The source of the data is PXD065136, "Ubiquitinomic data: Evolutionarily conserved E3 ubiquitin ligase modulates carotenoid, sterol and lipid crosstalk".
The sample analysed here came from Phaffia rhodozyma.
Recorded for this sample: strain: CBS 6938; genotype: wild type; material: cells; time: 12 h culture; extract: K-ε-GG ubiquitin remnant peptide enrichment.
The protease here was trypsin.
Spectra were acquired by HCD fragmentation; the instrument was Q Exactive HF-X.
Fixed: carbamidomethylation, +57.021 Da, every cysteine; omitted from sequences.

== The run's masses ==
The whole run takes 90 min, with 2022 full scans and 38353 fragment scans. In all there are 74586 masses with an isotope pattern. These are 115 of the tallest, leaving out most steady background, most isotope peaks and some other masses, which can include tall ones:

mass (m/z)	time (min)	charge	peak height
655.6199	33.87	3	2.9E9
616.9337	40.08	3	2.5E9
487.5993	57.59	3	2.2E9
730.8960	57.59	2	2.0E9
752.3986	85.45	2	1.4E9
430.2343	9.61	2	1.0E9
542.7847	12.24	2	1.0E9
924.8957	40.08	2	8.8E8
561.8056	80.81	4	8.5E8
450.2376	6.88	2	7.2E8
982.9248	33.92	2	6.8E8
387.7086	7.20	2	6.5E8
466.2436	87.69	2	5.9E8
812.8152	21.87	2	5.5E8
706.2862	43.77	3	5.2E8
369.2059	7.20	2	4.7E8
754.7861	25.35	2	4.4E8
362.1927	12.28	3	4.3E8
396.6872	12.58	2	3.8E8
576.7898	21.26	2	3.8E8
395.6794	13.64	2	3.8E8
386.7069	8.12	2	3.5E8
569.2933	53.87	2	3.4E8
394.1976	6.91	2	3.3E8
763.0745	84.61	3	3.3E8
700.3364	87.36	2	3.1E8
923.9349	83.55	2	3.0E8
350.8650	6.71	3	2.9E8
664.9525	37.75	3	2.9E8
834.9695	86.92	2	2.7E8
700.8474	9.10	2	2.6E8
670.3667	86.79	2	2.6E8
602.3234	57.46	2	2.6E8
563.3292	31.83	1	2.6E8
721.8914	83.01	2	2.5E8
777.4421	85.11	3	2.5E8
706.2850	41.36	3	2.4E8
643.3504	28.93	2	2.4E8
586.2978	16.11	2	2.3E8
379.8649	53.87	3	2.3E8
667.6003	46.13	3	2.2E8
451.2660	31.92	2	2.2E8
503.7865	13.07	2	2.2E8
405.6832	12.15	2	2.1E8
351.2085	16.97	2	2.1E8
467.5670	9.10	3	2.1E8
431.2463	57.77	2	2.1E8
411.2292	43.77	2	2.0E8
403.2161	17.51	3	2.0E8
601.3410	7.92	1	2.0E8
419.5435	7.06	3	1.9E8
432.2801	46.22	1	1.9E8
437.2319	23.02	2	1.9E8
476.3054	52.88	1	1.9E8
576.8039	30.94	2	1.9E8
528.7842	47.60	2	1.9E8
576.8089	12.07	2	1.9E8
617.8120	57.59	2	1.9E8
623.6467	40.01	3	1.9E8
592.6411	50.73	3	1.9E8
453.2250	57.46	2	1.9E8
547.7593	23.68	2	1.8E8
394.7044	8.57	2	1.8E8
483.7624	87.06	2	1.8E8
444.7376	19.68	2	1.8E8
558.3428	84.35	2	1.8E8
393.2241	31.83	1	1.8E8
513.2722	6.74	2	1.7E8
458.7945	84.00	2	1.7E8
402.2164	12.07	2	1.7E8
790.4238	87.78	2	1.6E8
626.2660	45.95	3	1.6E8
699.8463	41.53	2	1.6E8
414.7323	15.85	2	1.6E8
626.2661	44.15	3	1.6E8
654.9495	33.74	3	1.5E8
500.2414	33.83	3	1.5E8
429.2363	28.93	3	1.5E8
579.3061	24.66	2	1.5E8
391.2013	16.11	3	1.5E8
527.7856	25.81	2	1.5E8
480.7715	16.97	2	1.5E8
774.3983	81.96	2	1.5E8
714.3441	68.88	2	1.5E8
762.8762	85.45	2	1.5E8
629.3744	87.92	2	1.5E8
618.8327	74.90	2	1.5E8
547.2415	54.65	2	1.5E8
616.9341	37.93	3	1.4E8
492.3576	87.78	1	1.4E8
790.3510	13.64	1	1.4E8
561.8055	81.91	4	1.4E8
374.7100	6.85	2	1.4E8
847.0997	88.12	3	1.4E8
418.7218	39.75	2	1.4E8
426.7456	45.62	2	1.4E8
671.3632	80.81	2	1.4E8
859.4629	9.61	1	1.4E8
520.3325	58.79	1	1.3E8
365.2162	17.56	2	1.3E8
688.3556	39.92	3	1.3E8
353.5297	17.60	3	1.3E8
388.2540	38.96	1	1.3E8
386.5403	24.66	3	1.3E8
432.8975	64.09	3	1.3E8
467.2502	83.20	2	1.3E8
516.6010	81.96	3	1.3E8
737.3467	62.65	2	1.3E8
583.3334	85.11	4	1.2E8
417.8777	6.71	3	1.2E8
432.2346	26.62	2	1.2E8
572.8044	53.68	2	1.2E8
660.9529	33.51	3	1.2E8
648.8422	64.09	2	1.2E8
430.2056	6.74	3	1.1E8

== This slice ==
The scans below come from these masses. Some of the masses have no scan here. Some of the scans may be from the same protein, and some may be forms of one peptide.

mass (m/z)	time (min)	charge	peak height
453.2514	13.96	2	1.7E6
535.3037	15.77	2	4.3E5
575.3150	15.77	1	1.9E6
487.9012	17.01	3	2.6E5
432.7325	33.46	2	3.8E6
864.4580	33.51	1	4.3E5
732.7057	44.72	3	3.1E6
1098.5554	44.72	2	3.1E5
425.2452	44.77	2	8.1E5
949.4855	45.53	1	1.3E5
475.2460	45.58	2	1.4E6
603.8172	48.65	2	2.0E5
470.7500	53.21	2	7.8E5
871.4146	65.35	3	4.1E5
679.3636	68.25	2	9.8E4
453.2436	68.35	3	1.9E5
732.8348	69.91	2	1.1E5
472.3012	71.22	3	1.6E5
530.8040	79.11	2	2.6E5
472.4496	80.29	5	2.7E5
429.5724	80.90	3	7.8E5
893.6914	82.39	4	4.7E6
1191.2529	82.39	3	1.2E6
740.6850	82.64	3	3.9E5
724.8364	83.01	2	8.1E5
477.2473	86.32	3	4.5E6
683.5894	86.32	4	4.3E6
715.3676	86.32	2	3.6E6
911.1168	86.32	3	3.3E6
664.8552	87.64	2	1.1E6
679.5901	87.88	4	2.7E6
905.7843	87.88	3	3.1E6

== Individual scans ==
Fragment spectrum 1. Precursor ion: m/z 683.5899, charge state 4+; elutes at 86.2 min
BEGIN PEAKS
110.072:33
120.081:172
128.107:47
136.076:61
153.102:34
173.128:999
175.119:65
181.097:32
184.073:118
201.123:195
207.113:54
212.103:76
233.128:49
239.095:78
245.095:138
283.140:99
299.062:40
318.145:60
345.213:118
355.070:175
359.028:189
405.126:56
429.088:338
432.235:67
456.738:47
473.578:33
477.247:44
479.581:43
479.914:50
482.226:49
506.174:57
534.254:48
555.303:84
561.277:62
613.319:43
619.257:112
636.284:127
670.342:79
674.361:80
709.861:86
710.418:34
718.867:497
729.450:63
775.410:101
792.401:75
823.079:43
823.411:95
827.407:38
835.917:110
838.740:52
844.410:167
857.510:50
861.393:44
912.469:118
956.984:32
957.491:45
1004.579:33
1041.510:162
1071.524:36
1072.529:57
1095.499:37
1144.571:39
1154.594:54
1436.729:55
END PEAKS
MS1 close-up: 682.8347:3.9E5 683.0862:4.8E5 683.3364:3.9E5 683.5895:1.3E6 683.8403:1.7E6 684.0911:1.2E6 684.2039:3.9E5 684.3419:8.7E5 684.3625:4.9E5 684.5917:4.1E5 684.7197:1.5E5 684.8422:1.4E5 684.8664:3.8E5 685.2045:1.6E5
Identified fragments:
y1 +R: 175.119
y3 +WA: 432.235
y4 +E: 561.277
y5 +I: 674.361
y6 +T: 775.410
y7 +H: 912.469
y7^2: 456.738
y8 +E: 1041.510
y9 +I: 1154.594
y10^2 +A: 613.319
y11^2 +N: 670.342
y12 +P: 1436.729
y12^2: 718.867
y12^3: 479.581
y13^2 +F: 792.401
y14^2 +S: 835.917
y15^2 +K[+114.0429]: 956.984
y20^3: 844.410
b2 +SI: 201.123
y12-18^2: 709.861
y14-17^2: 827.407
a2: 173.128
internal PN: 212.103
internal PM[+15.9949]: 245.095
internal PNA: 283.140
internal PM[+15.9949]C: 405.126
internal K[+114.0429]SF: 477.247
internal PM[+15.9949]CT: 506.174
internal PM[+15.9949]CTL: 619.257
internal PM[+15.9949]CTLK[+114.0429]: 861.393
imm(H): 110.072
imm(F): 120.081
y12^3 isotope: 479.914
y15^2 isotope: 957.491
Proposed sequence: SIPM[+15.9949]CTLK[+114.0429]SFPNAIEHTIEWAR
Assignment confidence: very strong, 99%
Not ruled out: none found
Source protein: Ubiquitin-activating enzyme E1 1 (A0A0F7SY68, Phaffia rhodozyma)

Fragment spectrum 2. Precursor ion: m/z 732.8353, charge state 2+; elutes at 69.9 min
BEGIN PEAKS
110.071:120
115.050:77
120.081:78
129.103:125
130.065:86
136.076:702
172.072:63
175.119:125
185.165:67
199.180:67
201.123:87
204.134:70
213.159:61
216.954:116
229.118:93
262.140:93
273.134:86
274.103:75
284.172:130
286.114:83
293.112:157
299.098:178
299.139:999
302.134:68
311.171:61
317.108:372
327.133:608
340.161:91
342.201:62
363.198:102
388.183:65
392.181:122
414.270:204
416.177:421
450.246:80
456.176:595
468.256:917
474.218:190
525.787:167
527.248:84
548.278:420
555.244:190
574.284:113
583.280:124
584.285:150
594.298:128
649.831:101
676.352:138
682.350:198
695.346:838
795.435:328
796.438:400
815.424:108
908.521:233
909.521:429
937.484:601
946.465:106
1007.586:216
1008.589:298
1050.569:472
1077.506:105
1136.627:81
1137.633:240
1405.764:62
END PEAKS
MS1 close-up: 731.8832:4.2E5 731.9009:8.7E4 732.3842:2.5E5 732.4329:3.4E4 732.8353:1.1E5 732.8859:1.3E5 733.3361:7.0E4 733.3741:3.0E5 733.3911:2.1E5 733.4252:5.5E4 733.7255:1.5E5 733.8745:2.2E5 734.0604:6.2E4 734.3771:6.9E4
Identified fragments:
y2 +GK: 204.134
y6: 574.284
y9 +GLA: 815.424
y10 +M: 946.465
y1-18: 129.103
a2: 273.134
Proposed sequence: NWAM[+15.9949]MGLASGPEGK
Assignment confidence: strong, 85%
Not ruled out: none found
Source protein: Ubiquitin-activating enzyme E1 1 (A0A0F7SY68, Phaffia rhodozyma)
Probable second peptide in the scan: YYEVILVDPSHK (2+, m/z 731.88): y2 284.172, b2 327.133, b3 456.176, y4 468.256, b4 555.244, y5 583.280, y6 682.350, y7 795.435, y8 908.521, y9 1007.586, y10 1136.627

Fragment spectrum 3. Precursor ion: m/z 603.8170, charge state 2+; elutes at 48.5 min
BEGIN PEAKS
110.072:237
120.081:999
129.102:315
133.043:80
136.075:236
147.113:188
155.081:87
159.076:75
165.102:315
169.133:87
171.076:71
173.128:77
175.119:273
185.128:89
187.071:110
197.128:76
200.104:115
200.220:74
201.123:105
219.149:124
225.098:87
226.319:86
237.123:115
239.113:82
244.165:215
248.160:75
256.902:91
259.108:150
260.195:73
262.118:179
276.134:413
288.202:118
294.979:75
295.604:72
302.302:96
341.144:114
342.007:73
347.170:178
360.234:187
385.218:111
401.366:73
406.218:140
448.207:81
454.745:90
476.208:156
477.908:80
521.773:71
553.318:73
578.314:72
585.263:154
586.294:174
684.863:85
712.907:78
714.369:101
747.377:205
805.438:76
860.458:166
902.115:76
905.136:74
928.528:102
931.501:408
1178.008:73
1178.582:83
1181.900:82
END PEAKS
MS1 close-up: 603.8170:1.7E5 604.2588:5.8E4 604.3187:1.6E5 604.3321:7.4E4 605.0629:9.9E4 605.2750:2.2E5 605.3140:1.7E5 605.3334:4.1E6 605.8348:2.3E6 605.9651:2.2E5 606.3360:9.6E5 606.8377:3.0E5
Identified fragments:
y1 +K: 147.113
y2 +T: 248.160
y3 +H: 385.218
y6 +SQF: 747.377
y7 +L: 860.458
y8 +A: 931.501
b2 +FQ: 276.134
b3 +A: 347.170
y1-18: 129.102
y9-17^2: 521.773
b2-17: 259.108
imm(H): 110.072
imm(F): 120.081
Proposed sequence: FQALSQFHTK
Assignment confidence: very strong, 99%
Not ruled out: none found
Source protein: Ubiquitin-activating enzyme E1 1 (A0A0F7SY68, Phaffia rhodozyma)

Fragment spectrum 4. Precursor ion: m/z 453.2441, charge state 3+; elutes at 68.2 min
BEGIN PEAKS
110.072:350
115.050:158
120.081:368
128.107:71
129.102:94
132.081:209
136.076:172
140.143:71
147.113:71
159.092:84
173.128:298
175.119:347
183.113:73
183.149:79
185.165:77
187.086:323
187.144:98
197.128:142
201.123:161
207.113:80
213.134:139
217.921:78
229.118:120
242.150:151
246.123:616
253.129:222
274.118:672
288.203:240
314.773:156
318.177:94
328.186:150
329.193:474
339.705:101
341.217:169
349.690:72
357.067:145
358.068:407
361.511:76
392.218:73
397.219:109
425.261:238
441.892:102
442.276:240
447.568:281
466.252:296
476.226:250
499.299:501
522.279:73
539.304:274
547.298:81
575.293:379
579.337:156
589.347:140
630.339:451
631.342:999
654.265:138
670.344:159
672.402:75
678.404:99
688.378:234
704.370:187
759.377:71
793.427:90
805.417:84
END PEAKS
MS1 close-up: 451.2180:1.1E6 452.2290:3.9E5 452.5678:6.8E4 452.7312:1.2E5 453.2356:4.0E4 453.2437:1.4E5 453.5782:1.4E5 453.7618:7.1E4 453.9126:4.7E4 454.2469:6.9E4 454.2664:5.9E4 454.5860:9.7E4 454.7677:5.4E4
Identified fragments:
y1 +R: 175.119
y2 +I: 288.203
y3 +H: 425.261
y3^2: 213.134
y4 +N: 539.304
y5 +M: 670.344
y6^2 +L: 392.218
b4: 476.226
b5 +V: 575.293
b6 +L: 688.378
y4-17: 522.279
b2-18: 207.113
a2: 197.128
a5: 547.298
precursor-17^3: 447.568
imm(H): 110.072
Proposed sequence: [-17.0265]-QLNHVLMNHIR
Assignment confidence: very strong, 99%
Not ruled out: none found
Source protein: Dynamin protein dnm1 (A0A0F7SL65, Phaffia rhodozyma)

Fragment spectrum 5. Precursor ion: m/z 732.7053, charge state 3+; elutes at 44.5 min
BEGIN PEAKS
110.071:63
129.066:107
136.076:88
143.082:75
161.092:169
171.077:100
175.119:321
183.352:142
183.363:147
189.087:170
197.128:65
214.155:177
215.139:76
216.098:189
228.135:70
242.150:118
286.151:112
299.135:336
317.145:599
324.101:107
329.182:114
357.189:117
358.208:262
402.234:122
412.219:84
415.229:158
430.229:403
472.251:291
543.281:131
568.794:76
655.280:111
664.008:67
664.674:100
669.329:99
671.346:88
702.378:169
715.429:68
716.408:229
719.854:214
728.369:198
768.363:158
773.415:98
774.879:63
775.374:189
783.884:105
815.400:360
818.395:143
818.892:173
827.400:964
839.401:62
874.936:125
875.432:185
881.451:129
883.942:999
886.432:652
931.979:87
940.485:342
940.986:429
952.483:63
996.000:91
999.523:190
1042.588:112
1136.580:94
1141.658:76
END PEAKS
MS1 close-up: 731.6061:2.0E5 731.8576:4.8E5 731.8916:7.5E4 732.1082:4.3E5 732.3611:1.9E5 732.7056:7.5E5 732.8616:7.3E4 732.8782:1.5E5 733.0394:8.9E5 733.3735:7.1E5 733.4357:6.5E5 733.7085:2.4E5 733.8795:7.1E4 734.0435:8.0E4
Identified fragments:
y4: 358.208
y5 +G: 415.229
y6 +G: 472.251
y9 +GAA: 671.346
y10 +G: 728.369
y11 +S: 815.400
y12 +A: 886.432
y13 +I: 999.523
y14 +H: 1136.580
y14^2: 568.794
y16^2 +SN: 669.329
y17^2 +T: 719.854
y18^2 +Q: 783.884
y20^2 +LS: 883.942
y21^2 +I: 940.485
b2 +TS: 189.087
b3 +Q: 317.145
b4 +I: 430.229
y18-18^2: 774.879
y18-17^2: 775.374
y20-18^2: 874.936
y20-17^2: 875.432
y21-17^2: 931.979
y22-17^2: 996.000
b2-18: 171.077
b3-18: 299.135
b4-18: 412.219
b17-17^2: 818.892
a2: 161.092
a4: 402.234
internal GA: 129.066
internal AA: 143.082
internal QI-28: 214.155
internal SQ: 216.098
internal QI: 242.150
internal SQI: 329.182
imm(H): 110.071
y21^2 isotope: 940.986
Proposed sequence: TSQILSQTSNHIASGGAAGGPGGK
Assignment confidence: very strong, 99%
Not ruled out: none found
Source protein: Dynamin protein dnm1 (A0A0F7SL65, Phaffia rhodozyma)

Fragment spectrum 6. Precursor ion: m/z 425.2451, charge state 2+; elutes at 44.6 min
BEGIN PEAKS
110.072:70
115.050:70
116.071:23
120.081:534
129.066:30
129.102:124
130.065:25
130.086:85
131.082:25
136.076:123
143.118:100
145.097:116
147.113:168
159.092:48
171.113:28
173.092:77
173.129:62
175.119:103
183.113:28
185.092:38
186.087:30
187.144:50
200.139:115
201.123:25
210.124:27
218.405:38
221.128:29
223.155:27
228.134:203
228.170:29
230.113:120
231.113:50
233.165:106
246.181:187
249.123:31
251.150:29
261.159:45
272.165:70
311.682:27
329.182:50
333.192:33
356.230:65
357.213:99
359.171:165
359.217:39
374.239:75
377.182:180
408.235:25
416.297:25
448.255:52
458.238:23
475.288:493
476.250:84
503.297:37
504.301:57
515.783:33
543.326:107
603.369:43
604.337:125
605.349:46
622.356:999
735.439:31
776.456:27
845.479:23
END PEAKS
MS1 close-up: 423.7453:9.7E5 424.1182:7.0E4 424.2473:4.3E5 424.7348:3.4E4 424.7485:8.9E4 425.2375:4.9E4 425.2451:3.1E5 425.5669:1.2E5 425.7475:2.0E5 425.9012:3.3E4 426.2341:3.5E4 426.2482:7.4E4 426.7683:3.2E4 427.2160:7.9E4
Identified fragments:
y1 +K: 147.113
y2 +V: 246.181
y3 +Q: 374.239
y4 +T: 475.288
y5 +F: 622.356
y5^2: 311.682
y6 +I: 735.439
b2 +GG: 115.050
b3 +I: 228.134
b5 +FT: 476.250
y1-18: 129.102
y1-17: 130.086
y2-18: 228.170
y3-18: 356.230
y3-17: 357.213
y6-18^2: 359.217
b3-18: 210.124
b5-18: 458.238
a3: 200.139
a5: 448.255
internal GI-28: 143.118
internal GI: 171.113
internal FT-28: 221.128
internal TQ: 230.113
internal FT-18: 231.113
internal IF-28: 233.165
internal FT: 249.123
internal IF: 261.159
internal TQV: 329.182
internal FTQ-18: 359.171
internal FTQ: 377.182
imm(F): 120.081
Proposed sequence: GGIFTQVK
Assignment confidence: strong, 95%
Not ruled out: none found
Source protein: Ubiquitin-activating enzyme E1 1 (A0A0F7SY68, Phaffia rhodozyma)

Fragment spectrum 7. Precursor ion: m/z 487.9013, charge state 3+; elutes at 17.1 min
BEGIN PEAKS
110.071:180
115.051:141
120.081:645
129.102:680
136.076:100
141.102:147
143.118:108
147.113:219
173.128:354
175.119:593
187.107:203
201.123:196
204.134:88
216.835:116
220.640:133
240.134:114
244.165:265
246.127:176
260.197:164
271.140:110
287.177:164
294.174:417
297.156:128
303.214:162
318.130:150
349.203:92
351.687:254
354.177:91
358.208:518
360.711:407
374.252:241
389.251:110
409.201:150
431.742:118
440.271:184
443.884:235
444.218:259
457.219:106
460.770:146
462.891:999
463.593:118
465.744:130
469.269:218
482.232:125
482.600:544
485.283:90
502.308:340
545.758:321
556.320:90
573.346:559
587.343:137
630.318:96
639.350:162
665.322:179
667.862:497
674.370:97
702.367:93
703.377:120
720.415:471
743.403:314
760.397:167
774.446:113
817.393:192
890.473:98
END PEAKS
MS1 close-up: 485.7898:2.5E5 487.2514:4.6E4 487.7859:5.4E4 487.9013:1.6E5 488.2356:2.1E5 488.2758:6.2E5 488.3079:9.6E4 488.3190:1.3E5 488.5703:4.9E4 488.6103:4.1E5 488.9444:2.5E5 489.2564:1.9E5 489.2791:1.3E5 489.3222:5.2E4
Identified fragments:
y1 +R: 175.119
y2 +K: 303.214
y3 +H: 440.271
y3^2: 220.640
y4 +F: 587.343
y4^2: 294.174
y5 +D: 702.367
y5^2: 351.687
y6 +D: 817.393
y6^2: 409.201
y7^2 +I: 465.744
y8^2 +C: 545.758
b2-18: 354.177
imm(H): 110.071
imm(F): 120.081
Proposed sequence: EK[+114.0429]CIDDFHKR
Assignment confidence: very strong, 99%
Not ruled out: none found
Source protein: Uncharacterized protein family UPF0671 (A0A0F7SIY0, Phaffia rhodozyma)

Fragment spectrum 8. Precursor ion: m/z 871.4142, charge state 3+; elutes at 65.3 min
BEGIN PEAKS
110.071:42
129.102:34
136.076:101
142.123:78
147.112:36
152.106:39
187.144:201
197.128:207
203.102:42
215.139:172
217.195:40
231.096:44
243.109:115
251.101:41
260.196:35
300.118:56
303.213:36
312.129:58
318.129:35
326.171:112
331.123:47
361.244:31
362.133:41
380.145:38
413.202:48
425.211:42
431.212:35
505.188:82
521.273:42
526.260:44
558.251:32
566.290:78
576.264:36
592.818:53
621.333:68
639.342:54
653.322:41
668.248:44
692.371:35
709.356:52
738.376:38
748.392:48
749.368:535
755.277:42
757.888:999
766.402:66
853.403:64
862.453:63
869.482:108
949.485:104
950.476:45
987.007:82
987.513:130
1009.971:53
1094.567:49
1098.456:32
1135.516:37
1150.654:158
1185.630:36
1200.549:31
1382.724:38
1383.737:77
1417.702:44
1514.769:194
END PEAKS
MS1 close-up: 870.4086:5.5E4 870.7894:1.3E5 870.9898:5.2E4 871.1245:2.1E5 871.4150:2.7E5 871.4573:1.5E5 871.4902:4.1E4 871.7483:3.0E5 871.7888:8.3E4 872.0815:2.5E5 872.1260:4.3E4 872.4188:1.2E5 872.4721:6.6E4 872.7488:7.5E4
Identified fragments:
y1 +K: 147.112
y2 +L: 260.196
y3 +T: 361.244
y4 +C: 521.273
y6 +PM: 749.368
y7 +I: 862.453
y8 +S: 949.485
y11 +PEK[+114.0429]: 1417.702
y11^2: 709.356
y12 +P: 1514.769
y12^2: 757.888
y17^2: 1009.971
b2 +LT: 215.139
b4 +ES: 431.212
b10: 1098.456
y1-18: 129.102
b2-18: 197.128
b3-18: 326.171
b4-18: 413.202
b5-18: 576.264
a2: 187.144
internal TE-28: 203.102
internal TE: 231.096
internal SY: 251.101
internal TES-18: 300.118
internal TES: 318.129
internal SQD: 331.123
internal ESY-18: 362.133
internal ESY: 380.145
internal PPEK[+114.0429]: 566.290
internal PPEK[+114.0429]S: 653.322
internal PPEK[+114.0429]SI: 766.402
imm(Y): 136.076
Proposed sequence: LTESYSSSQDPPEK[+114.0429]SIPMCTLK
Assignment confidence: very strong, 99%
Not ruled out: none found
Source protein: Ubiquitin-activating enzyme E1 1 (A0A0F7SY68, Phaffia rhodozyma)

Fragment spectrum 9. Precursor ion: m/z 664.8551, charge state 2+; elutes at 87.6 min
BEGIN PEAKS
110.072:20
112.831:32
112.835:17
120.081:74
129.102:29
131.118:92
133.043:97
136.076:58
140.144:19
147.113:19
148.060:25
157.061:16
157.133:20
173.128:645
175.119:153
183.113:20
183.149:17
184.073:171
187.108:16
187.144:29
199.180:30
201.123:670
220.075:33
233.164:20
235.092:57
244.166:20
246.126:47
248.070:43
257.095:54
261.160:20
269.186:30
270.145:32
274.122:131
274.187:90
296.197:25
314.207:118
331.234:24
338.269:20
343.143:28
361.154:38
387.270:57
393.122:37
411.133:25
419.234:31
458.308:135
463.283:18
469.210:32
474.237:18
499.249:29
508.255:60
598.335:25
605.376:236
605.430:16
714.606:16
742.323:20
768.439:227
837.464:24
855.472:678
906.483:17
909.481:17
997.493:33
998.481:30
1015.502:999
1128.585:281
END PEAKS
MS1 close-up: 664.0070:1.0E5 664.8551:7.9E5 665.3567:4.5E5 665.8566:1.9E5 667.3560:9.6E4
Identified fragments:
y1 +R: 175.119
y2 +V: 274.187
y3 +I: 387.270
y4 +A: 458.308
y5 +F: 605.376
y6 +Y: 768.439
y7 +S: 855.472
y8 +C: 1015.502
y8^2: 508.255
y9 +I: 1128.585
b2 +SL: 201.123
b3 +I: 314.207
b4 +C: 474.237
y7-18: 837.464
y7-18^2: 419.234
y8-18: 997.493
y8-17: 998.481
y8-18^2: 499.249
b2-18: 183.113
b3-18: 296.197
a2: 173.128
internal CS-28: 220.075
internal IC-28: 246.126
internal CS: 248.070
internal IC: 274.122
internal ICS-18: 343.143
internal ICS: 361.154
internal CSY-18: 393.122
internal CSY: 411.133
internal SYFA: 469.210
imm(F): 120.081
imm(C(cam)): 133.043
imm(Y): 136.076
Proposed sequence: SLICSYFAIVR
Assignment confidence: very strong, 99%
Not ruled out: none found
Source protein: Dynamin protein dnm1 (A0A0F7SL65, Phaffia rhodozyma)

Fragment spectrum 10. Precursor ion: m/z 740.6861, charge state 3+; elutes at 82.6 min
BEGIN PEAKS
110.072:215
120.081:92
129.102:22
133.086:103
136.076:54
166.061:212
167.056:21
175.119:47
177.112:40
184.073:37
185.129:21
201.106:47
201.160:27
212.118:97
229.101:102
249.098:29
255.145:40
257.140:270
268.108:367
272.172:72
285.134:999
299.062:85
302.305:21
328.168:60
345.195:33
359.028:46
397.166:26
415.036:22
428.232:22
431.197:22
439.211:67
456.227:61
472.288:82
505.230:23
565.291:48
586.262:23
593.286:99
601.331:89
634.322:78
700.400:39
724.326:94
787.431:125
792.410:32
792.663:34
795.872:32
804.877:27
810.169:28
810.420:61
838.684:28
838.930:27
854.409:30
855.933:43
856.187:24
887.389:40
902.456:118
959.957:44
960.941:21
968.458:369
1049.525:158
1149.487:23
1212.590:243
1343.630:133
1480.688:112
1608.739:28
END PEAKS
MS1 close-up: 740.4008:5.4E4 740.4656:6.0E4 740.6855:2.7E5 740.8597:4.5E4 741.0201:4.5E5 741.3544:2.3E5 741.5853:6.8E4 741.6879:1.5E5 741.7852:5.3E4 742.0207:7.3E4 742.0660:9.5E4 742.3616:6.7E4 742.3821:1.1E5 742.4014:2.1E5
Identified fragments:
y1 +R: 175.119
y2 +P: 272.172
y4 +SL: 472.288
y5 +E: 601.331
y6 +V: 700.400
y7 +S: 787.431
y8 +D: 902.456
y9 +F: 1049.525
y10 +Y: 1212.590
y11 +M: 1343.630
y12 +H: 1480.688
y13 +Q: 1608.739
y13^2: 804.877
y14^2 +V: 854.409
y16^2 +PM: 968.458
b2 +FH: 285.134
b7^2: 439.211
b9^2 +MY: 586.262
y2-17: 255.145
y13-18^2: 795.872
a2: 257.140
internal PM-28: 201.106
internal PM: 229.101
internal PMV: 328.168
internal QHM: 397.166
internal PMVQ: 456.227
internal PMVQH: 593.286
internal PMVQHM: 724.326
imm(H): 110.072
imm(F): 120.081
imm(Y): 136.076
Proposed sequence: FHPMVQHMYFDSVESLPR
Assignment confidence: very strong, 99%
Not ruled out: none found
Source protein: Ubiquitin-activating enzyme E1 1 (A0A0F7SY68, Phaffia rhodozyma)

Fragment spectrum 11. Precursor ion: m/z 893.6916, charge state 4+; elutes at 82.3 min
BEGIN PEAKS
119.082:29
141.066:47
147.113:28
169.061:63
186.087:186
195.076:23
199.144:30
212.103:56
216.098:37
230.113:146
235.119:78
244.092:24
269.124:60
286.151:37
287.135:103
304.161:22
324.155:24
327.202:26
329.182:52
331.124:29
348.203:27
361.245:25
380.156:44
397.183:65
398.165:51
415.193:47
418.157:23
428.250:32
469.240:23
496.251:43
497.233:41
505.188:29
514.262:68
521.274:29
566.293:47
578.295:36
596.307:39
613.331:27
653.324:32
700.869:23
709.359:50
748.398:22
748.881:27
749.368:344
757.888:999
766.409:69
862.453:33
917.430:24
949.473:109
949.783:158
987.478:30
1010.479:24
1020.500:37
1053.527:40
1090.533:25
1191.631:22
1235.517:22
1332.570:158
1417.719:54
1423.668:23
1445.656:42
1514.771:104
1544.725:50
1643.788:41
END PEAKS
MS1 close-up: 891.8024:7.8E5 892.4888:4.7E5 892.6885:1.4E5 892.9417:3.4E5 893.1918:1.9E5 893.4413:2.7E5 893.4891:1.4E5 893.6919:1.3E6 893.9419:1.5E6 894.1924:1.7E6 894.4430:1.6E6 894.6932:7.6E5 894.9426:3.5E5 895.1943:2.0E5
Against scan 8, the neutral mass is about 959.52 Da heavier. Shared peaks include scan 8's y3, y4, y6, y7, y11, y11^2, y12 and y12^2.
Identified fragments:
y1 +K: 147.113
y3 +TL: 361.245
y4 +C: 521.274
y6 +PM: 749.368
y7 +I: 862.453
y9 +K[+114.0429]S: 1191.631
y11 +PE: 1417.719
y11^2: 709.359
y12 +P: 1514.771
y12^2: 757.888
y24^2: 1423.668
b2 +AN: 186.087
b3 +T: 287.135
b4 +Q: 415.193
b5 +V: 514.262
b6 +V: 613.331
y12-18^2: 748.881
b2-17: 169.061
b3-18: 269.124
b4-18: 397.183
b4-17: 398.165
b5-18: 496.251
b5-17: 497.233
internal VV: 199.144
internal TQ-18: 212.103
internal NT: 216.098
internal TQ: 230.113
internal PH: 235.119
internal QD: 244.092
internal PPE: 324.155
internal QVV: 327.202
internal TQV: 329.182
internal SQD: 331.124
internal IPH: 348.203
internal SSQD: 418.157
internal TQVV: 428.250
internal PEK[+114.0429]: 469.240
internal PPEK[+114.0429]: 566.293
internal PHLTE: 578.295
internal PPEK[+114.0429]S: 653.324
internal PPEK[+114.0429]SI: 766.409
Proposed sequence: ANTQVVIPHLTESYSSSQDPPEK[+114.0429]SIPMCTLK
Assignment confidence: very strong, 99%
Not ruled out: none found
Source protein: Ubiquitin-activating enzyme E1 1 (A0A0F7SY68, Phaffia rhodozyma)

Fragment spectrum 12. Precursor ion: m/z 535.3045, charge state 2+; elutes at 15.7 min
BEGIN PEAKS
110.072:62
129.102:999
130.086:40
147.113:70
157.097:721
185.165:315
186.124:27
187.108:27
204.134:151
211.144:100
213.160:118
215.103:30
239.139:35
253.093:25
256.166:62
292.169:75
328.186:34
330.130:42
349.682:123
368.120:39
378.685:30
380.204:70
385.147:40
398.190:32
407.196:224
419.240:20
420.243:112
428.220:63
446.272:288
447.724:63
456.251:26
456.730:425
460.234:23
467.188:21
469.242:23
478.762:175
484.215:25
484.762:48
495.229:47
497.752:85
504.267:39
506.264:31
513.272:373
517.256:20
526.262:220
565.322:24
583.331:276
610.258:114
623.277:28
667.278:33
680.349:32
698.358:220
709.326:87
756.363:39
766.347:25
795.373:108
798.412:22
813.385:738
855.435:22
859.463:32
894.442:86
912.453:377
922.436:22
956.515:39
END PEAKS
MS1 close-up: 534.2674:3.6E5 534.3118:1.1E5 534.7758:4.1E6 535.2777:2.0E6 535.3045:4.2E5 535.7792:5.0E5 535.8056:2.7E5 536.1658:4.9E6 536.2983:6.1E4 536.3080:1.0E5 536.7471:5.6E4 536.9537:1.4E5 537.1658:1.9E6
Identified fragments:
y1 +K: 147.113
y6: 859.463
y7 +P: 956.515
y7^2: 478.762
b2 +IP: 211.144
y1-18: 129.102
y1-17: 130.086
Proposed sequence: IPNK[+114.0429]DLQK
Assignment confidence: very weak, 25%
Not ruled out: none found
Source protein: Uncharacterized protein (A0A0F7SW01, Phaffia rhodozyma), if the peptide is right

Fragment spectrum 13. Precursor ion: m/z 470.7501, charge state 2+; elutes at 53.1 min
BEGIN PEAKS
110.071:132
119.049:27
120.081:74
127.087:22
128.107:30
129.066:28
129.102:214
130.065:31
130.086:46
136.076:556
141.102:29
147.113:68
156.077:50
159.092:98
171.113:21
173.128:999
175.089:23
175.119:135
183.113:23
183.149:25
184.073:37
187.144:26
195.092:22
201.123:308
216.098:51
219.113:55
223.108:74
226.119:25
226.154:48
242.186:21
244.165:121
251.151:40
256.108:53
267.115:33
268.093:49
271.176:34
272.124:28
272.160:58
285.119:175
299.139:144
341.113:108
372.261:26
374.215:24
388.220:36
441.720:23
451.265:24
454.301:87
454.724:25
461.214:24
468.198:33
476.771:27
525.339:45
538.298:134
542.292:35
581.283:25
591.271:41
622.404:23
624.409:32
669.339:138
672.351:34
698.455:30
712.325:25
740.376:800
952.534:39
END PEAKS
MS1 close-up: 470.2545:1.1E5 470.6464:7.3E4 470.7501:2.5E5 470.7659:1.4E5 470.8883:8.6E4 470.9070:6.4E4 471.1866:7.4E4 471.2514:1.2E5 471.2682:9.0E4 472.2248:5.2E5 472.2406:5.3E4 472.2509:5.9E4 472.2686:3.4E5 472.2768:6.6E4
Identified fragments:
y1 +R: 175.119
y3 +YL: 451.265
y4 +S: 538.298
y5 +M: 669.339
y6 +A: 740.376
b2 +TV: 201.123
b3 +A: 272.160
y2-17: 271.176
b2-18: 183.113
a2: 173.128
a3: 244.165
internal VA: 171.113
imm(Y): 136.076
Proposed sequence: TVAMSYLR
Assignment confidence: very strong, 99%
Not ruled out: none found
Source protein: Uncharacterized conserved protein (A0A0F7SGB0, Phaffia rhodozyma)

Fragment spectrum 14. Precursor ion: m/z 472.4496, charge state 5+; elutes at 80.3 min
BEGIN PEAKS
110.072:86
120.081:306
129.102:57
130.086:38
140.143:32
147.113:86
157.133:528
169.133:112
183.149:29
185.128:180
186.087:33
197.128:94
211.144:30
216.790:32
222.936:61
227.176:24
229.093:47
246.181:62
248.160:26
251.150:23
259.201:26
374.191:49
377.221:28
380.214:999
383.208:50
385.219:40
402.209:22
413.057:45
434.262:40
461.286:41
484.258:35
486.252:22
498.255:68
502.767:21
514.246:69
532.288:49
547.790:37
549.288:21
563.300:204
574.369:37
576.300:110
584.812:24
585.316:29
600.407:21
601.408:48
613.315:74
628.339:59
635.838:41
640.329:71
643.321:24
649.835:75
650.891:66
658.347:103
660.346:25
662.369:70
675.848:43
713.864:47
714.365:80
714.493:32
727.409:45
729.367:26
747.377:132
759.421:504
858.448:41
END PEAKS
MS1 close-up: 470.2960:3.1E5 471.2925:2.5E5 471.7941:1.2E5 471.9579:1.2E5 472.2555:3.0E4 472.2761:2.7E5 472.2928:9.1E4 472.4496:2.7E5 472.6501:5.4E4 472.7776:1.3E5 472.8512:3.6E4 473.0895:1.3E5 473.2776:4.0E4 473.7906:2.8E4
Identified fragments:
y1 +K: 147.113
y2 +T: 248.160
y3 +H: 385.219
y4 +F: 532.288
y5 +Q: 660.346
y6 +S: 747.377
y6^2: 374.191
b7: 858.448
b8^2 +H: 498.255
b9^2 +V: 547.790
b10^2 +G: 576.300
b11^2 +F: 649.835
b12^2 +Q: 713.864
y1-18: 129.102
y1-17: 130.086
y5-17: 643.321
y6-18: 729.367
imm(H): 110.072
imm(F): 120.081
b12^2 isotope: 714.365
Proposed sequence: FDRPQTLHVGFQALSQFHTK at M+1
Assignment confidence: very strong, 99%
Not ruled out: none found
Source protein: Ubiquitin-activating enzyme E1 1 (A0A0F7SY68, Phaffia rhodozyma)

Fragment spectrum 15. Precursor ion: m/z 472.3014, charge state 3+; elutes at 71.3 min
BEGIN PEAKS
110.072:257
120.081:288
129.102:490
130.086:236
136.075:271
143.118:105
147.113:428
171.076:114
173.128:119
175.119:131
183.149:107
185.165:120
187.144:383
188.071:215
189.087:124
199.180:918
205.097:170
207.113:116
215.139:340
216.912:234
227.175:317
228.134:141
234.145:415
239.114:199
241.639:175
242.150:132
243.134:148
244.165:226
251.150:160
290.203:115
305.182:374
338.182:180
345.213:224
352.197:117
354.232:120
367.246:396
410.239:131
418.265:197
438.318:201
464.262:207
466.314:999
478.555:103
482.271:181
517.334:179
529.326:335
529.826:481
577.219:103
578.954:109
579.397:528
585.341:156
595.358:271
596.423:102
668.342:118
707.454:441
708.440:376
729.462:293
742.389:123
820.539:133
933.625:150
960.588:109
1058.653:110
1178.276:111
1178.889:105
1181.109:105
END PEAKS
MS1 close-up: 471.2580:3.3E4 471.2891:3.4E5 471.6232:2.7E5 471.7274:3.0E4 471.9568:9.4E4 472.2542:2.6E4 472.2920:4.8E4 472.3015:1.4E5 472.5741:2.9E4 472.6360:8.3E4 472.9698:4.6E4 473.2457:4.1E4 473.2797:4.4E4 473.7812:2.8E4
Identified fragments:
y1 +K: 147.113
y2 +P: 244.165
y3 +T: 345.213
y4 +H: 482.271
y4^2: 241.639
y5 +I: 595.358
y6 +L: 708.440
b3 +RPL: 367.246
b4 +V: 466.314
b5 +L: 579.397
b5^2: 290.203
b6 +Q: 707.454
b6^2: 354.232
b7 +L: 820.539
b8 +I: 933.625
y1-18: 129.102
y1-17: 130.086
y4-18: 464.262
y7-17^2: 410.239
b3-18^2: 175.119
a4: 438.318
internal IHT: 352.197
imm(H): 110.072
Proposed sequence: RPLVLQLIHTPK
Assignment confidence: very strong, 99%
Not ruled out: none found
Source protein: Dynamin protein dnm1 (A0A0F7SL65, Phaffia rhodozyma)

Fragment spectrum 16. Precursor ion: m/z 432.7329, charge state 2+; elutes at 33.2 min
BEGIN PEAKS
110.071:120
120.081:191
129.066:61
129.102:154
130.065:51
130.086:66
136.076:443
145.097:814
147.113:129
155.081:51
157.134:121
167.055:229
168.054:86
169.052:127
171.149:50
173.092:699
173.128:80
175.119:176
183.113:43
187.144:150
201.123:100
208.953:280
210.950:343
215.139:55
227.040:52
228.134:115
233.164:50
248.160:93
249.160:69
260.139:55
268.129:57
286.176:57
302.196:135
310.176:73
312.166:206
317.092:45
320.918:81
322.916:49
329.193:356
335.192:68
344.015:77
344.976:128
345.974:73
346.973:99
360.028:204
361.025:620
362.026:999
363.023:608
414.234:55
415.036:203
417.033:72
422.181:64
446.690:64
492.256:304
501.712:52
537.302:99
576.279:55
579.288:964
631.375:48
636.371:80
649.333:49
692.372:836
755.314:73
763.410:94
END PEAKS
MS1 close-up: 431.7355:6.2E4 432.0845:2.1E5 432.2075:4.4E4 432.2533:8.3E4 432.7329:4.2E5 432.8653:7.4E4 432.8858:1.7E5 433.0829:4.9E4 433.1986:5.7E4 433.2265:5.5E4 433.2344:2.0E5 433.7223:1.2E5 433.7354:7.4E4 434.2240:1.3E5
Identified fragments:
y1 +R: 175.119
y3 +PG: 329.193
y4 +Y: 492.256
y5 +S: 579.288
y6 +L: 692.372
y7 +A: 763.410
b2 +TA: 173.092
b3 +L: 286.176
y3-17: 312.166
b2-18: 155.081
a2: 145.097
internal LS-28: 173.128
internal LS-18: 183.113
internal LS: 201.123
imm(Y): 136.076
Proposed sequence: TALSYPGR
Assignment confidence: very strong, 99%
Not ruled out: none found
Source protein: Protein rds1 (A0A0F7SZ44, Phaffia rhodozyma)

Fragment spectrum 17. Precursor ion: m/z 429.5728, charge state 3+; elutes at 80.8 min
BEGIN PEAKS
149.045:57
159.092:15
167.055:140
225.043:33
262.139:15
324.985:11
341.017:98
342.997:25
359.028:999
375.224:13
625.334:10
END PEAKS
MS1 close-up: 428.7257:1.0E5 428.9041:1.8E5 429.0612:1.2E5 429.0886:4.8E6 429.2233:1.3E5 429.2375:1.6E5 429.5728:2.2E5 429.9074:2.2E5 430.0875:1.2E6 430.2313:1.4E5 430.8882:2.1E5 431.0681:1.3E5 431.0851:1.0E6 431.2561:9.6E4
Identified fragments:
y4^2: 262.139
Proposed sequence: AVMHLLVNFSR
Assignment confidence: weak, 60%
Not ruled out: none found
Source protein: Dynamin protein dnm1 (A0A0F7SL65, Phaffia rhodozyma), if the peptide is right

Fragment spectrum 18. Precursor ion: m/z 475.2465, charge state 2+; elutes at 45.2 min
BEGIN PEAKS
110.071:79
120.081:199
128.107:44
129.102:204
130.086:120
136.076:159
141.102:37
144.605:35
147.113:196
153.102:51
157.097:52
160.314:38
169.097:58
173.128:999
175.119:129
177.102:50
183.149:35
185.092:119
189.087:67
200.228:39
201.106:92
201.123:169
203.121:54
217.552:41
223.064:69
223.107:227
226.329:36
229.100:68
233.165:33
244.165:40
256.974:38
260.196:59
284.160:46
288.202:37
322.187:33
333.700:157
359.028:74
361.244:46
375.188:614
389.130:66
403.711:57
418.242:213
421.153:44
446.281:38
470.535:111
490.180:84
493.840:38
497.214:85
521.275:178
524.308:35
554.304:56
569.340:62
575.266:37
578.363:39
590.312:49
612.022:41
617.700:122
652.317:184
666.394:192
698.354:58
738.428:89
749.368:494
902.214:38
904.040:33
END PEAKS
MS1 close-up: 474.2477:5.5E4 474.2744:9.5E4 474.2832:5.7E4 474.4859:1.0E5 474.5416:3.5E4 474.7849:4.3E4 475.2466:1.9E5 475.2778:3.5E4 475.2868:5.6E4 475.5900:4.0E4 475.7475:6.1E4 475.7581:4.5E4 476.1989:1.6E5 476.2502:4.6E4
Compared with scan 8, this peptide measures about 1662.74 Da lighter. Shared peaks include that scan's y1, y2, y3, y4 and y6.
Identified fragments:
y1 +K: 147.113
y2 +L: 260.196
y3 +T: 361.244
y4 +C: 521.275
y5 +M: 652.317
y6 +P: 749.368
y6^2: 375.188
b2 +SI: 201.123
y1-18: 129.102
y1-17: 130.086
a2: 173.128
internal PM-28: 201.106
internal PM: 229.100
internal PMC: 389.130
internal PMCT: 490.180
Proposed sequence: SIPMCTLK
Assignment confidence: very strong, 99%
Not ruled out: none found
Source protein: Ubiquitin-activating enzyme E1 1 (A0A0F7SY68, Phaffia rhodozyma)

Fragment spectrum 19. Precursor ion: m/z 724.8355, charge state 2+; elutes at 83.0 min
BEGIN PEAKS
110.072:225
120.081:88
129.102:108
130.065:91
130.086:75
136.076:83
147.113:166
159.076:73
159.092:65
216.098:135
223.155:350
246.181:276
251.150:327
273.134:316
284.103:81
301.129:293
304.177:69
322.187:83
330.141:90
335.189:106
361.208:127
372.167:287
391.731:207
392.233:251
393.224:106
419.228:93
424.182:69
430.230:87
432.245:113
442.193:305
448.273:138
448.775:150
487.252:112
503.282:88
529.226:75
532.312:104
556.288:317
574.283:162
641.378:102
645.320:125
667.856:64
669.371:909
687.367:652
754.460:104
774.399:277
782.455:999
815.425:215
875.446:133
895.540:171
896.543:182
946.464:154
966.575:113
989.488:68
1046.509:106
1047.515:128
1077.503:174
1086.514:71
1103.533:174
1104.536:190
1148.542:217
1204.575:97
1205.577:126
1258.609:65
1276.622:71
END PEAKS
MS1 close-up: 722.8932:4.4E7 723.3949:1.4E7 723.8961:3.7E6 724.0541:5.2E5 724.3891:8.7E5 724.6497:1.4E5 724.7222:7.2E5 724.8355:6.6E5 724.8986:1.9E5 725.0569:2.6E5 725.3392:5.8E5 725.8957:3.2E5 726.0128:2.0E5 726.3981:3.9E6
Compared with scan 2, the neutral mass is about 16.00 Da lighter. Recurring here: scan 2's y6, y9 and y10.
Identified fragments:
y1 +K: 147.113
y4 +PEG: 430.230
y5 +G: 487.252
y6 +S: 574.283
y7 +A: 645.320
y9 +GL: 815.425
y10 +M: 946.464
y11 +M: 1077.503
y12 +A: 1148.542
b2 +NW: 301.129
b3 +A: 372.167
y1-18: 129.102
y1-17: 130.086
b2-17: 284.103
a2: 273.134
internal ASG: 216.098
imm(W): 159.092
Proposed sequence: NWAMMGLASGPEGK
Assignment confidence: very strong, 99%
Not ruled out: none found
Source protein: Ubiquitin-activating enzyme E1 1 (A0A0F7SY68, Phaffia rhodozyma)
Probable second peptide in the scan: HIAAYLLLATGGNTSPSAADVK (3+, m/z 724.05): y2 246.181, b2 251.150, b3 322.187, y3 361.208, b4 393.224, y4 432.245, y5 503.282, b5 556.288, b6 669.371, y7 687.367, y8 774.399, b7 782.455, y9 875.446, b8 895.540, b9 966.575, y10 989.488, y11 1046.509, y12 1103.533, y13 1204.575

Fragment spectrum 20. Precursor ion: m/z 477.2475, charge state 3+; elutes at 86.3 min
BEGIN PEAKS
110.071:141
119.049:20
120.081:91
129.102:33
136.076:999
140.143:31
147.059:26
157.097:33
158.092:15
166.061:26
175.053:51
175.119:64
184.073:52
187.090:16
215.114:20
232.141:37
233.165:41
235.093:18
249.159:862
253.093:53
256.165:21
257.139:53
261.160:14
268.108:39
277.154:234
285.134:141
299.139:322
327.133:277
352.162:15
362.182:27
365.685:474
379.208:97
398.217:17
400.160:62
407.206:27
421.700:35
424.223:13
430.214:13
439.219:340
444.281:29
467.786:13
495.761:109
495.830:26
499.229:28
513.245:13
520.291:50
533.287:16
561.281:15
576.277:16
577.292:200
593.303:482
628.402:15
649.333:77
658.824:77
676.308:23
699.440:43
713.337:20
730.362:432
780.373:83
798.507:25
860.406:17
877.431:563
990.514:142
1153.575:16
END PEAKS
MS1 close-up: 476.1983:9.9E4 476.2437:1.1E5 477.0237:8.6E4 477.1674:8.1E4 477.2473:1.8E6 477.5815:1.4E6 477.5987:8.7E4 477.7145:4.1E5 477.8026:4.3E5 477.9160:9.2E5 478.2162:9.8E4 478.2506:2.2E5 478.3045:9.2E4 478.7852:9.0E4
Identified fragments:
y1 +R: 175.119
y2 +G: 232.141
y3 +F: 379.208
y5 +DV: 593.303
y6 +H: 730.362
y6^2: 365.685
y7 +F: 877.431
y7^2: 439.219
y8 +I: 990.514
y8^2: 495.761
y9 +Y: 1153.575
y9^2: 577.292
y10^2 +Y: 658.824
b2 +IY: 277.154
y1-17: 158.092
y2-17: 215.114
y3-17: 362.182
y5-17: 576.277
y6-17: 713.337
y7-17: 860.406
y7-18^2: 430.214
a2: 249.159
internal IF-28: 233.165
internal HD: 253.093
internal FH-28: 257.139
internal IF: 261.160
internal FH: 285.134
internal YY-28: 299.139
internal YY: 327.133
internal HDV: 352.162
internal IFH: 398.217
internal FHD: 400.160
internal YIF: 424.223
internal FHDV: 499.229
internal IFHD: 513.245
internal YIFH: 561.281
imm(H): 110.071
imm(F): 120.081
imm(Y): 136.076
Proposed sequence: IYYIFHDVFGR
Assignment confidence: very strong, 99%
Not ruled out: none found
Source protein: Dynamin protein dnm1 (A0A0F7SL65, Phaffia rhodozyma)

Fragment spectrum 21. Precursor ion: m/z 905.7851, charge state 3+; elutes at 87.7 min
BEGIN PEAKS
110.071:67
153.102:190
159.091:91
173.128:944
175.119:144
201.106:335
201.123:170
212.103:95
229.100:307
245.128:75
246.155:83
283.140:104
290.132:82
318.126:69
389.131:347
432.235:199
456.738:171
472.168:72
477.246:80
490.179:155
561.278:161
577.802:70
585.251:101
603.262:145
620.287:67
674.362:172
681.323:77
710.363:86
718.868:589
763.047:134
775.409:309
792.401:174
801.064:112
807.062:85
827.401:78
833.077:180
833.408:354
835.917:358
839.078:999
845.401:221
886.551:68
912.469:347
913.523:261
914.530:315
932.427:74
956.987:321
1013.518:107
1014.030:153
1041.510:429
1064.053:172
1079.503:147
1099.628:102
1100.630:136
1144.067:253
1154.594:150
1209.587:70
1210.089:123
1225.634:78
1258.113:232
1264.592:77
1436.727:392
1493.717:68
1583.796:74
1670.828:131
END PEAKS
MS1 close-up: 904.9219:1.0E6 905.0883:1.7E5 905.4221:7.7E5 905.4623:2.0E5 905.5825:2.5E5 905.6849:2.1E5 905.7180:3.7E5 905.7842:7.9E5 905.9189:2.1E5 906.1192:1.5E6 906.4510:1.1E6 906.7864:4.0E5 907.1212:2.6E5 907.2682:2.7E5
Against scan 1, this peptide measures about 16.00 Da lighter. Shared peaks include that scan's y7^2, y8, y9, y12, y12^2, y13^2, y14^2 and y15^2. Moved by the same mass, divided by the ion's charge: scan 1's y20^3 to 839.078.
Identified fragments:
y1 +R: 175.119
y2 +A: 246.155
y3 +W: 432.235
y4 +E: 561.278
y5 +I: 674.362
y6 +T: 775.409
y7 +H: 912.469
y7^2: 456.738
y8 +E: 1041.510
y9 +I: 1154.594
y9^2: 577.802
y10 +A: 1225.634
y12 +PN: 1436.727
y12^2: 718.868
y13 +F: 1583.796
y13^2: 792.401
y14 +S: 1670.828
y14^2: 835.917
y15^2 +K[+114.0429]: 956.987
y17^2 +TL: 1064.053
y18^2 +C: 1144.067
y19^2 +M: 1209.587
y20^2 +P: 1258.113
y20^3: 839.078
b2 +SI: 201.123
y14-17^2: 827.401
a2: 173.128
internal PM-28: 201.106
internal PN: 212.103
internal PM: 229.100
internal FP: 245.128
internal PNA: 283.140
internal PMC: 389.131
internal K[+114.0429]SF: 477.246
internal PMCT: 490.179
internal PMCTL: 603.262
internal PMCTLK[+114.0429]: 845.401
imm(H): 110.071
imm(W): 159.091
y19^2 isotope: 1210.089
Proposed sequence: SIPMCTLK[+114.0429]SFPNAIEHTIEWAR
Assignment confidence: very strong, 99%
Not ruled out: none found
Source protein: Ubiquitin-activating enzyme E1 1 (A0A0F7SY68, Phaffia rhodozyma)

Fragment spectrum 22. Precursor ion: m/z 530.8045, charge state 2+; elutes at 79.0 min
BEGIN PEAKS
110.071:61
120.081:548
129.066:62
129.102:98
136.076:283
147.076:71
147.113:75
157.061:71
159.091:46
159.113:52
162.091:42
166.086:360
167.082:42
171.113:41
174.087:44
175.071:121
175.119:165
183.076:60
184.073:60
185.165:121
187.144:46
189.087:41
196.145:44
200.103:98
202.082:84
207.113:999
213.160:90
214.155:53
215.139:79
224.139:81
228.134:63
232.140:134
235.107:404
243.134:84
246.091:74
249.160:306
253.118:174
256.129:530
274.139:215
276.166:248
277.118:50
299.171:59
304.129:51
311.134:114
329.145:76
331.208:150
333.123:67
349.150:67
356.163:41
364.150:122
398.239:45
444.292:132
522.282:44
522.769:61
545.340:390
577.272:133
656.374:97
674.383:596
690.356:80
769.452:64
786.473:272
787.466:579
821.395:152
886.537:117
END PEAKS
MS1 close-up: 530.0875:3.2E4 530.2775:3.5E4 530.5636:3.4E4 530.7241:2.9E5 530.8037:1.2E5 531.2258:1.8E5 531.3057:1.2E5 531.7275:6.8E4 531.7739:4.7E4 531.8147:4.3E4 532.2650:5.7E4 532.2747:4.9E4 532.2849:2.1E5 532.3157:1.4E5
Identified fragments:
y1 +R: 175.119
y2 +G: 232.140
y3 +V: 331.208
y4 +I: 444.292
y5 +T: 545.340
y6 +E: 674.383
y7 +L: 787.466
y8 +V: 886.537
b2 +SS: 175.071
b3 +V: 274.139
y6-18: 656.374
y7-18: 769.452
b2-18: 157.061
b3-18: 256.129
a2: 147.076
Proposed sequence: SSVLETIVGR
Assignment confidence: very strong, 99%
Not ruled out: none found
Source protein: Dynamin protein dnm1 (A0A0F7SL65, Phaffia rhodozyma)

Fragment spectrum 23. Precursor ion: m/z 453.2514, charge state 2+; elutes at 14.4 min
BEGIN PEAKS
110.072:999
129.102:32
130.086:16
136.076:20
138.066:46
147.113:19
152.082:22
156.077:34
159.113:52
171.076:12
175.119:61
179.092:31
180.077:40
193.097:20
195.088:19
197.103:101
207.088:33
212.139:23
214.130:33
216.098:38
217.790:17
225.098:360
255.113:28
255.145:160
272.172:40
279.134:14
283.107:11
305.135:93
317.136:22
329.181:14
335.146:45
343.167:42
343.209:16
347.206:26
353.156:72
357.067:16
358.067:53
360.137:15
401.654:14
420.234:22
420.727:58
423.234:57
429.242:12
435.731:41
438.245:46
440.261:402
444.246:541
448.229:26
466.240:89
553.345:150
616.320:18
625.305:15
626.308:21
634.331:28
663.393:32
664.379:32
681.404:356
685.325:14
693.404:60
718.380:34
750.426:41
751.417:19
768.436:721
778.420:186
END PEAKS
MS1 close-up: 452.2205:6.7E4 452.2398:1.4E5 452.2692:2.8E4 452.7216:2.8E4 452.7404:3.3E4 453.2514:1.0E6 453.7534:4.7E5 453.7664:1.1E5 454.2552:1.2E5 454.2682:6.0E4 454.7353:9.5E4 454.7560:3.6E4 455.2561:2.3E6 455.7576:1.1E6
Identified fragments:
y1 +R: 175.119
y2 +P: 272.172
y3 +A: 343.209
y4 +P: 440.261
y5 +L: 553.345
y6 +Q: 681.404
y7 +S: 768.436
b2 +HS: 225.098
b3 +Q: 353.156
b4 +L: 466.240
b6 +PA: 634.331
y2-17: 255.145
y4-17: 423.234
y6-17: 664.379
y7-18: 750.426
b2-18: 207.088
b3-18: 335.146
b4-18: 448.229
b6-18: 616.320
a2: 197.103
a4: 438.245
precursor-18^2: 444.246
internal SQ: 216.098
internal SQL: 329.181
imm(H): 110.072
Proposed sequence: HSQLPAPR
Assignment confidence: very strong, 99%
Not ruled out: none found
Source protein: Ubiquitin-activating enzyme E1 1 (A0A0F7SY68, Phaffia rhodozyma)

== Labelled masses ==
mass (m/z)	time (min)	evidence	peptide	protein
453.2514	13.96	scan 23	HSQLPAPR	Ubiquitin-activating enzyme E1 1 (A0A0F7SY68)
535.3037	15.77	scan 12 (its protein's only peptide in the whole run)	IPNK[+114.0429]DLQK (only a guess)	Uncharacterized protein (A0A0F7SW01), if the peptide is right (rests on one peptide)
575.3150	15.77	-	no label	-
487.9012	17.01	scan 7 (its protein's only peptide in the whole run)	EK[+114.0429]CIDDFHKR	Uncharacterized protein family UPF0671 (A0A0F7SIY0) (rests on one peptide)
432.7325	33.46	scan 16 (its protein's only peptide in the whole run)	TALSYPGR	Protein rds1 (A0A0F7SZ44) (rests on one peptide)
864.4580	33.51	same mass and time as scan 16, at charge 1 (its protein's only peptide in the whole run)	TALSYPGR	Protein rds1 (A0A0F7SZ44) (rests on one peptide)
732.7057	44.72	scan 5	TSQILSQTSNHIASGGAAGGPGGK	Dynamin protein dnm1 (A0A0F7SL65)
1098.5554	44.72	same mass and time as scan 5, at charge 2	TSQILSQTSNHIASGGAAGGPGGK	Dynamin protein dnm1 (A0A0F7SL65)
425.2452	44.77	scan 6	GGIFTQVK	Ubiquitin-activating enzyme E1 1 (A0A0F7SY68)
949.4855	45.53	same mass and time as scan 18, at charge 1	SIPMCTLK	Ubiquitin-activating enzyme E1 1 (A0A0F7SY68)
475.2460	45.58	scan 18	SIPMCTLK	Ubiquitin-activating enzyme E1 1 (A0A0F7SY68)
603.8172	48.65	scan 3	FQALSQFHTK	Ubiquitin-activating enzyme E1 1 (A0A0F7SY68)
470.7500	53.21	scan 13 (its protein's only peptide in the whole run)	TVAMSYLR	Uncharacterized conserved protein (A0A0F7SGB0) (rests on one peptide)
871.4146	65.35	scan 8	LTESYSSSQDPPEK[+114.0429]SIPMCTLK	Ubiquitin-activating enzyme E1 1 (A0A0F7SY68)
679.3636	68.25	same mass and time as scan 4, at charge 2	[-17.0265]-QLNHVLMNHIR	Dynamin protein dnm1 (A0A0F7SL65)
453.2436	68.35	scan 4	[-17.0265]-QLNHVLMNHIR	Dynamin protein dnm1 (A0A0F7SL65)
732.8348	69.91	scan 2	NWAM[+15.9949]MGLASGPEGK	Ubiquitin-activating enzyme E1 1 (A0A0F7SY68)
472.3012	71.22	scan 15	RPLVLQLIHTPK	Dynamin protein dnm1 (A0A0F7SL65)
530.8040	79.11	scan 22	SSVLETIVGR	Dynamin protein dnm1 (A0A0F7SL65)
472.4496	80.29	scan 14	FDRPQTLHVGFQALSQFHTK at M+1	Ubiquitin-activating enzyme E1 1 (A0A0F7SY68)
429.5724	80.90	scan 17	AVMHLLVNFSR (uncertain)	Dynamin protein dnm1 (A0A0F7SL65), if the peptide is right
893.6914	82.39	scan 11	ANTQVVIPHLTESYSSSQDPPEK[+114.0429]SIPMCTLK	Ubiquitin-activating enzyme E1 1 (A0A0F7SY68)
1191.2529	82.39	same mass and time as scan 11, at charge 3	ANTQVVIPHLTESYSSSQDPPEK[+114.0429]SIPMCTLK	Ubiquitin-activating enzyme E1 1 (A0A0F7SY68)
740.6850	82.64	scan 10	FHPMVQHMYFDSVESLPR	Ubiquitin-activating enzyme E1 1 (A0A0F7SY68)
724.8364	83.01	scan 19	NWAMMGLASGPEGK	Ubiquitin-activating enzyme E1 1 (A0A0F7SY68)
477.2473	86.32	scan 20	IYYIFHDVFGR	Dynamin protein dnm1 (A0A0F7SL65)
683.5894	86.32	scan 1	SIPM[+15.9949]CTLK[+114.0429]SFPNAIEHTIEWAR	Ubiquitin-activating enzyme E1 1 (A0A0F7SY68)
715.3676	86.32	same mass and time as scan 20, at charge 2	IYYIFHDVFGR	Dynamin protein dnm1 (A0A0F7SL65)
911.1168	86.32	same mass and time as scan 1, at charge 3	SIPM[+15.9949]CTLK[+114.0429]SFPNAIEHTIEWAR	Ubiquitin-activating enzyme E1 1 (A0A0F7SY68)
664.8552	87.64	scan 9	SLICSYFAIVR	Dynamin protein dnm1 (A0A0F7SL65)
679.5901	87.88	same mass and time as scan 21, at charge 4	SIPMCTLK[+114.0429]SFPNAIEHTIEWAR	Ubiquitin-activating enzyme E1 1 (A0A0F7SY68)
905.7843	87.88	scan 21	SIPMCTLK[+114.0429]SFPNAIEHTIEWAR	Ubiquitin-activating enzyme E1 1 (A0A0F7SY68)

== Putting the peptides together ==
- Scans 1, 2, 3, 6, 8, 10, 11, 14, 18, 19, 21 and 23: 10 peptides of Ubiquitin-activating enzyme E1 1 (A0A0F7SY68, Phaffia rhodozyma). These scans cover residues 252-259, 286-313, 378-395, 445-458 and 597-641 of its 1047 residues.
- Scans 4, 5, 9, 15, 20 and 22: 6 peptides of Dynamin protein dnm1 (A0A0F7SL65, Phaffia rhodozyma). These scans cover residues 42-51, 64-75, 290-300, 372-382, 593-616 and 725-735 of its 811 residues. Scan 17 may belong here too.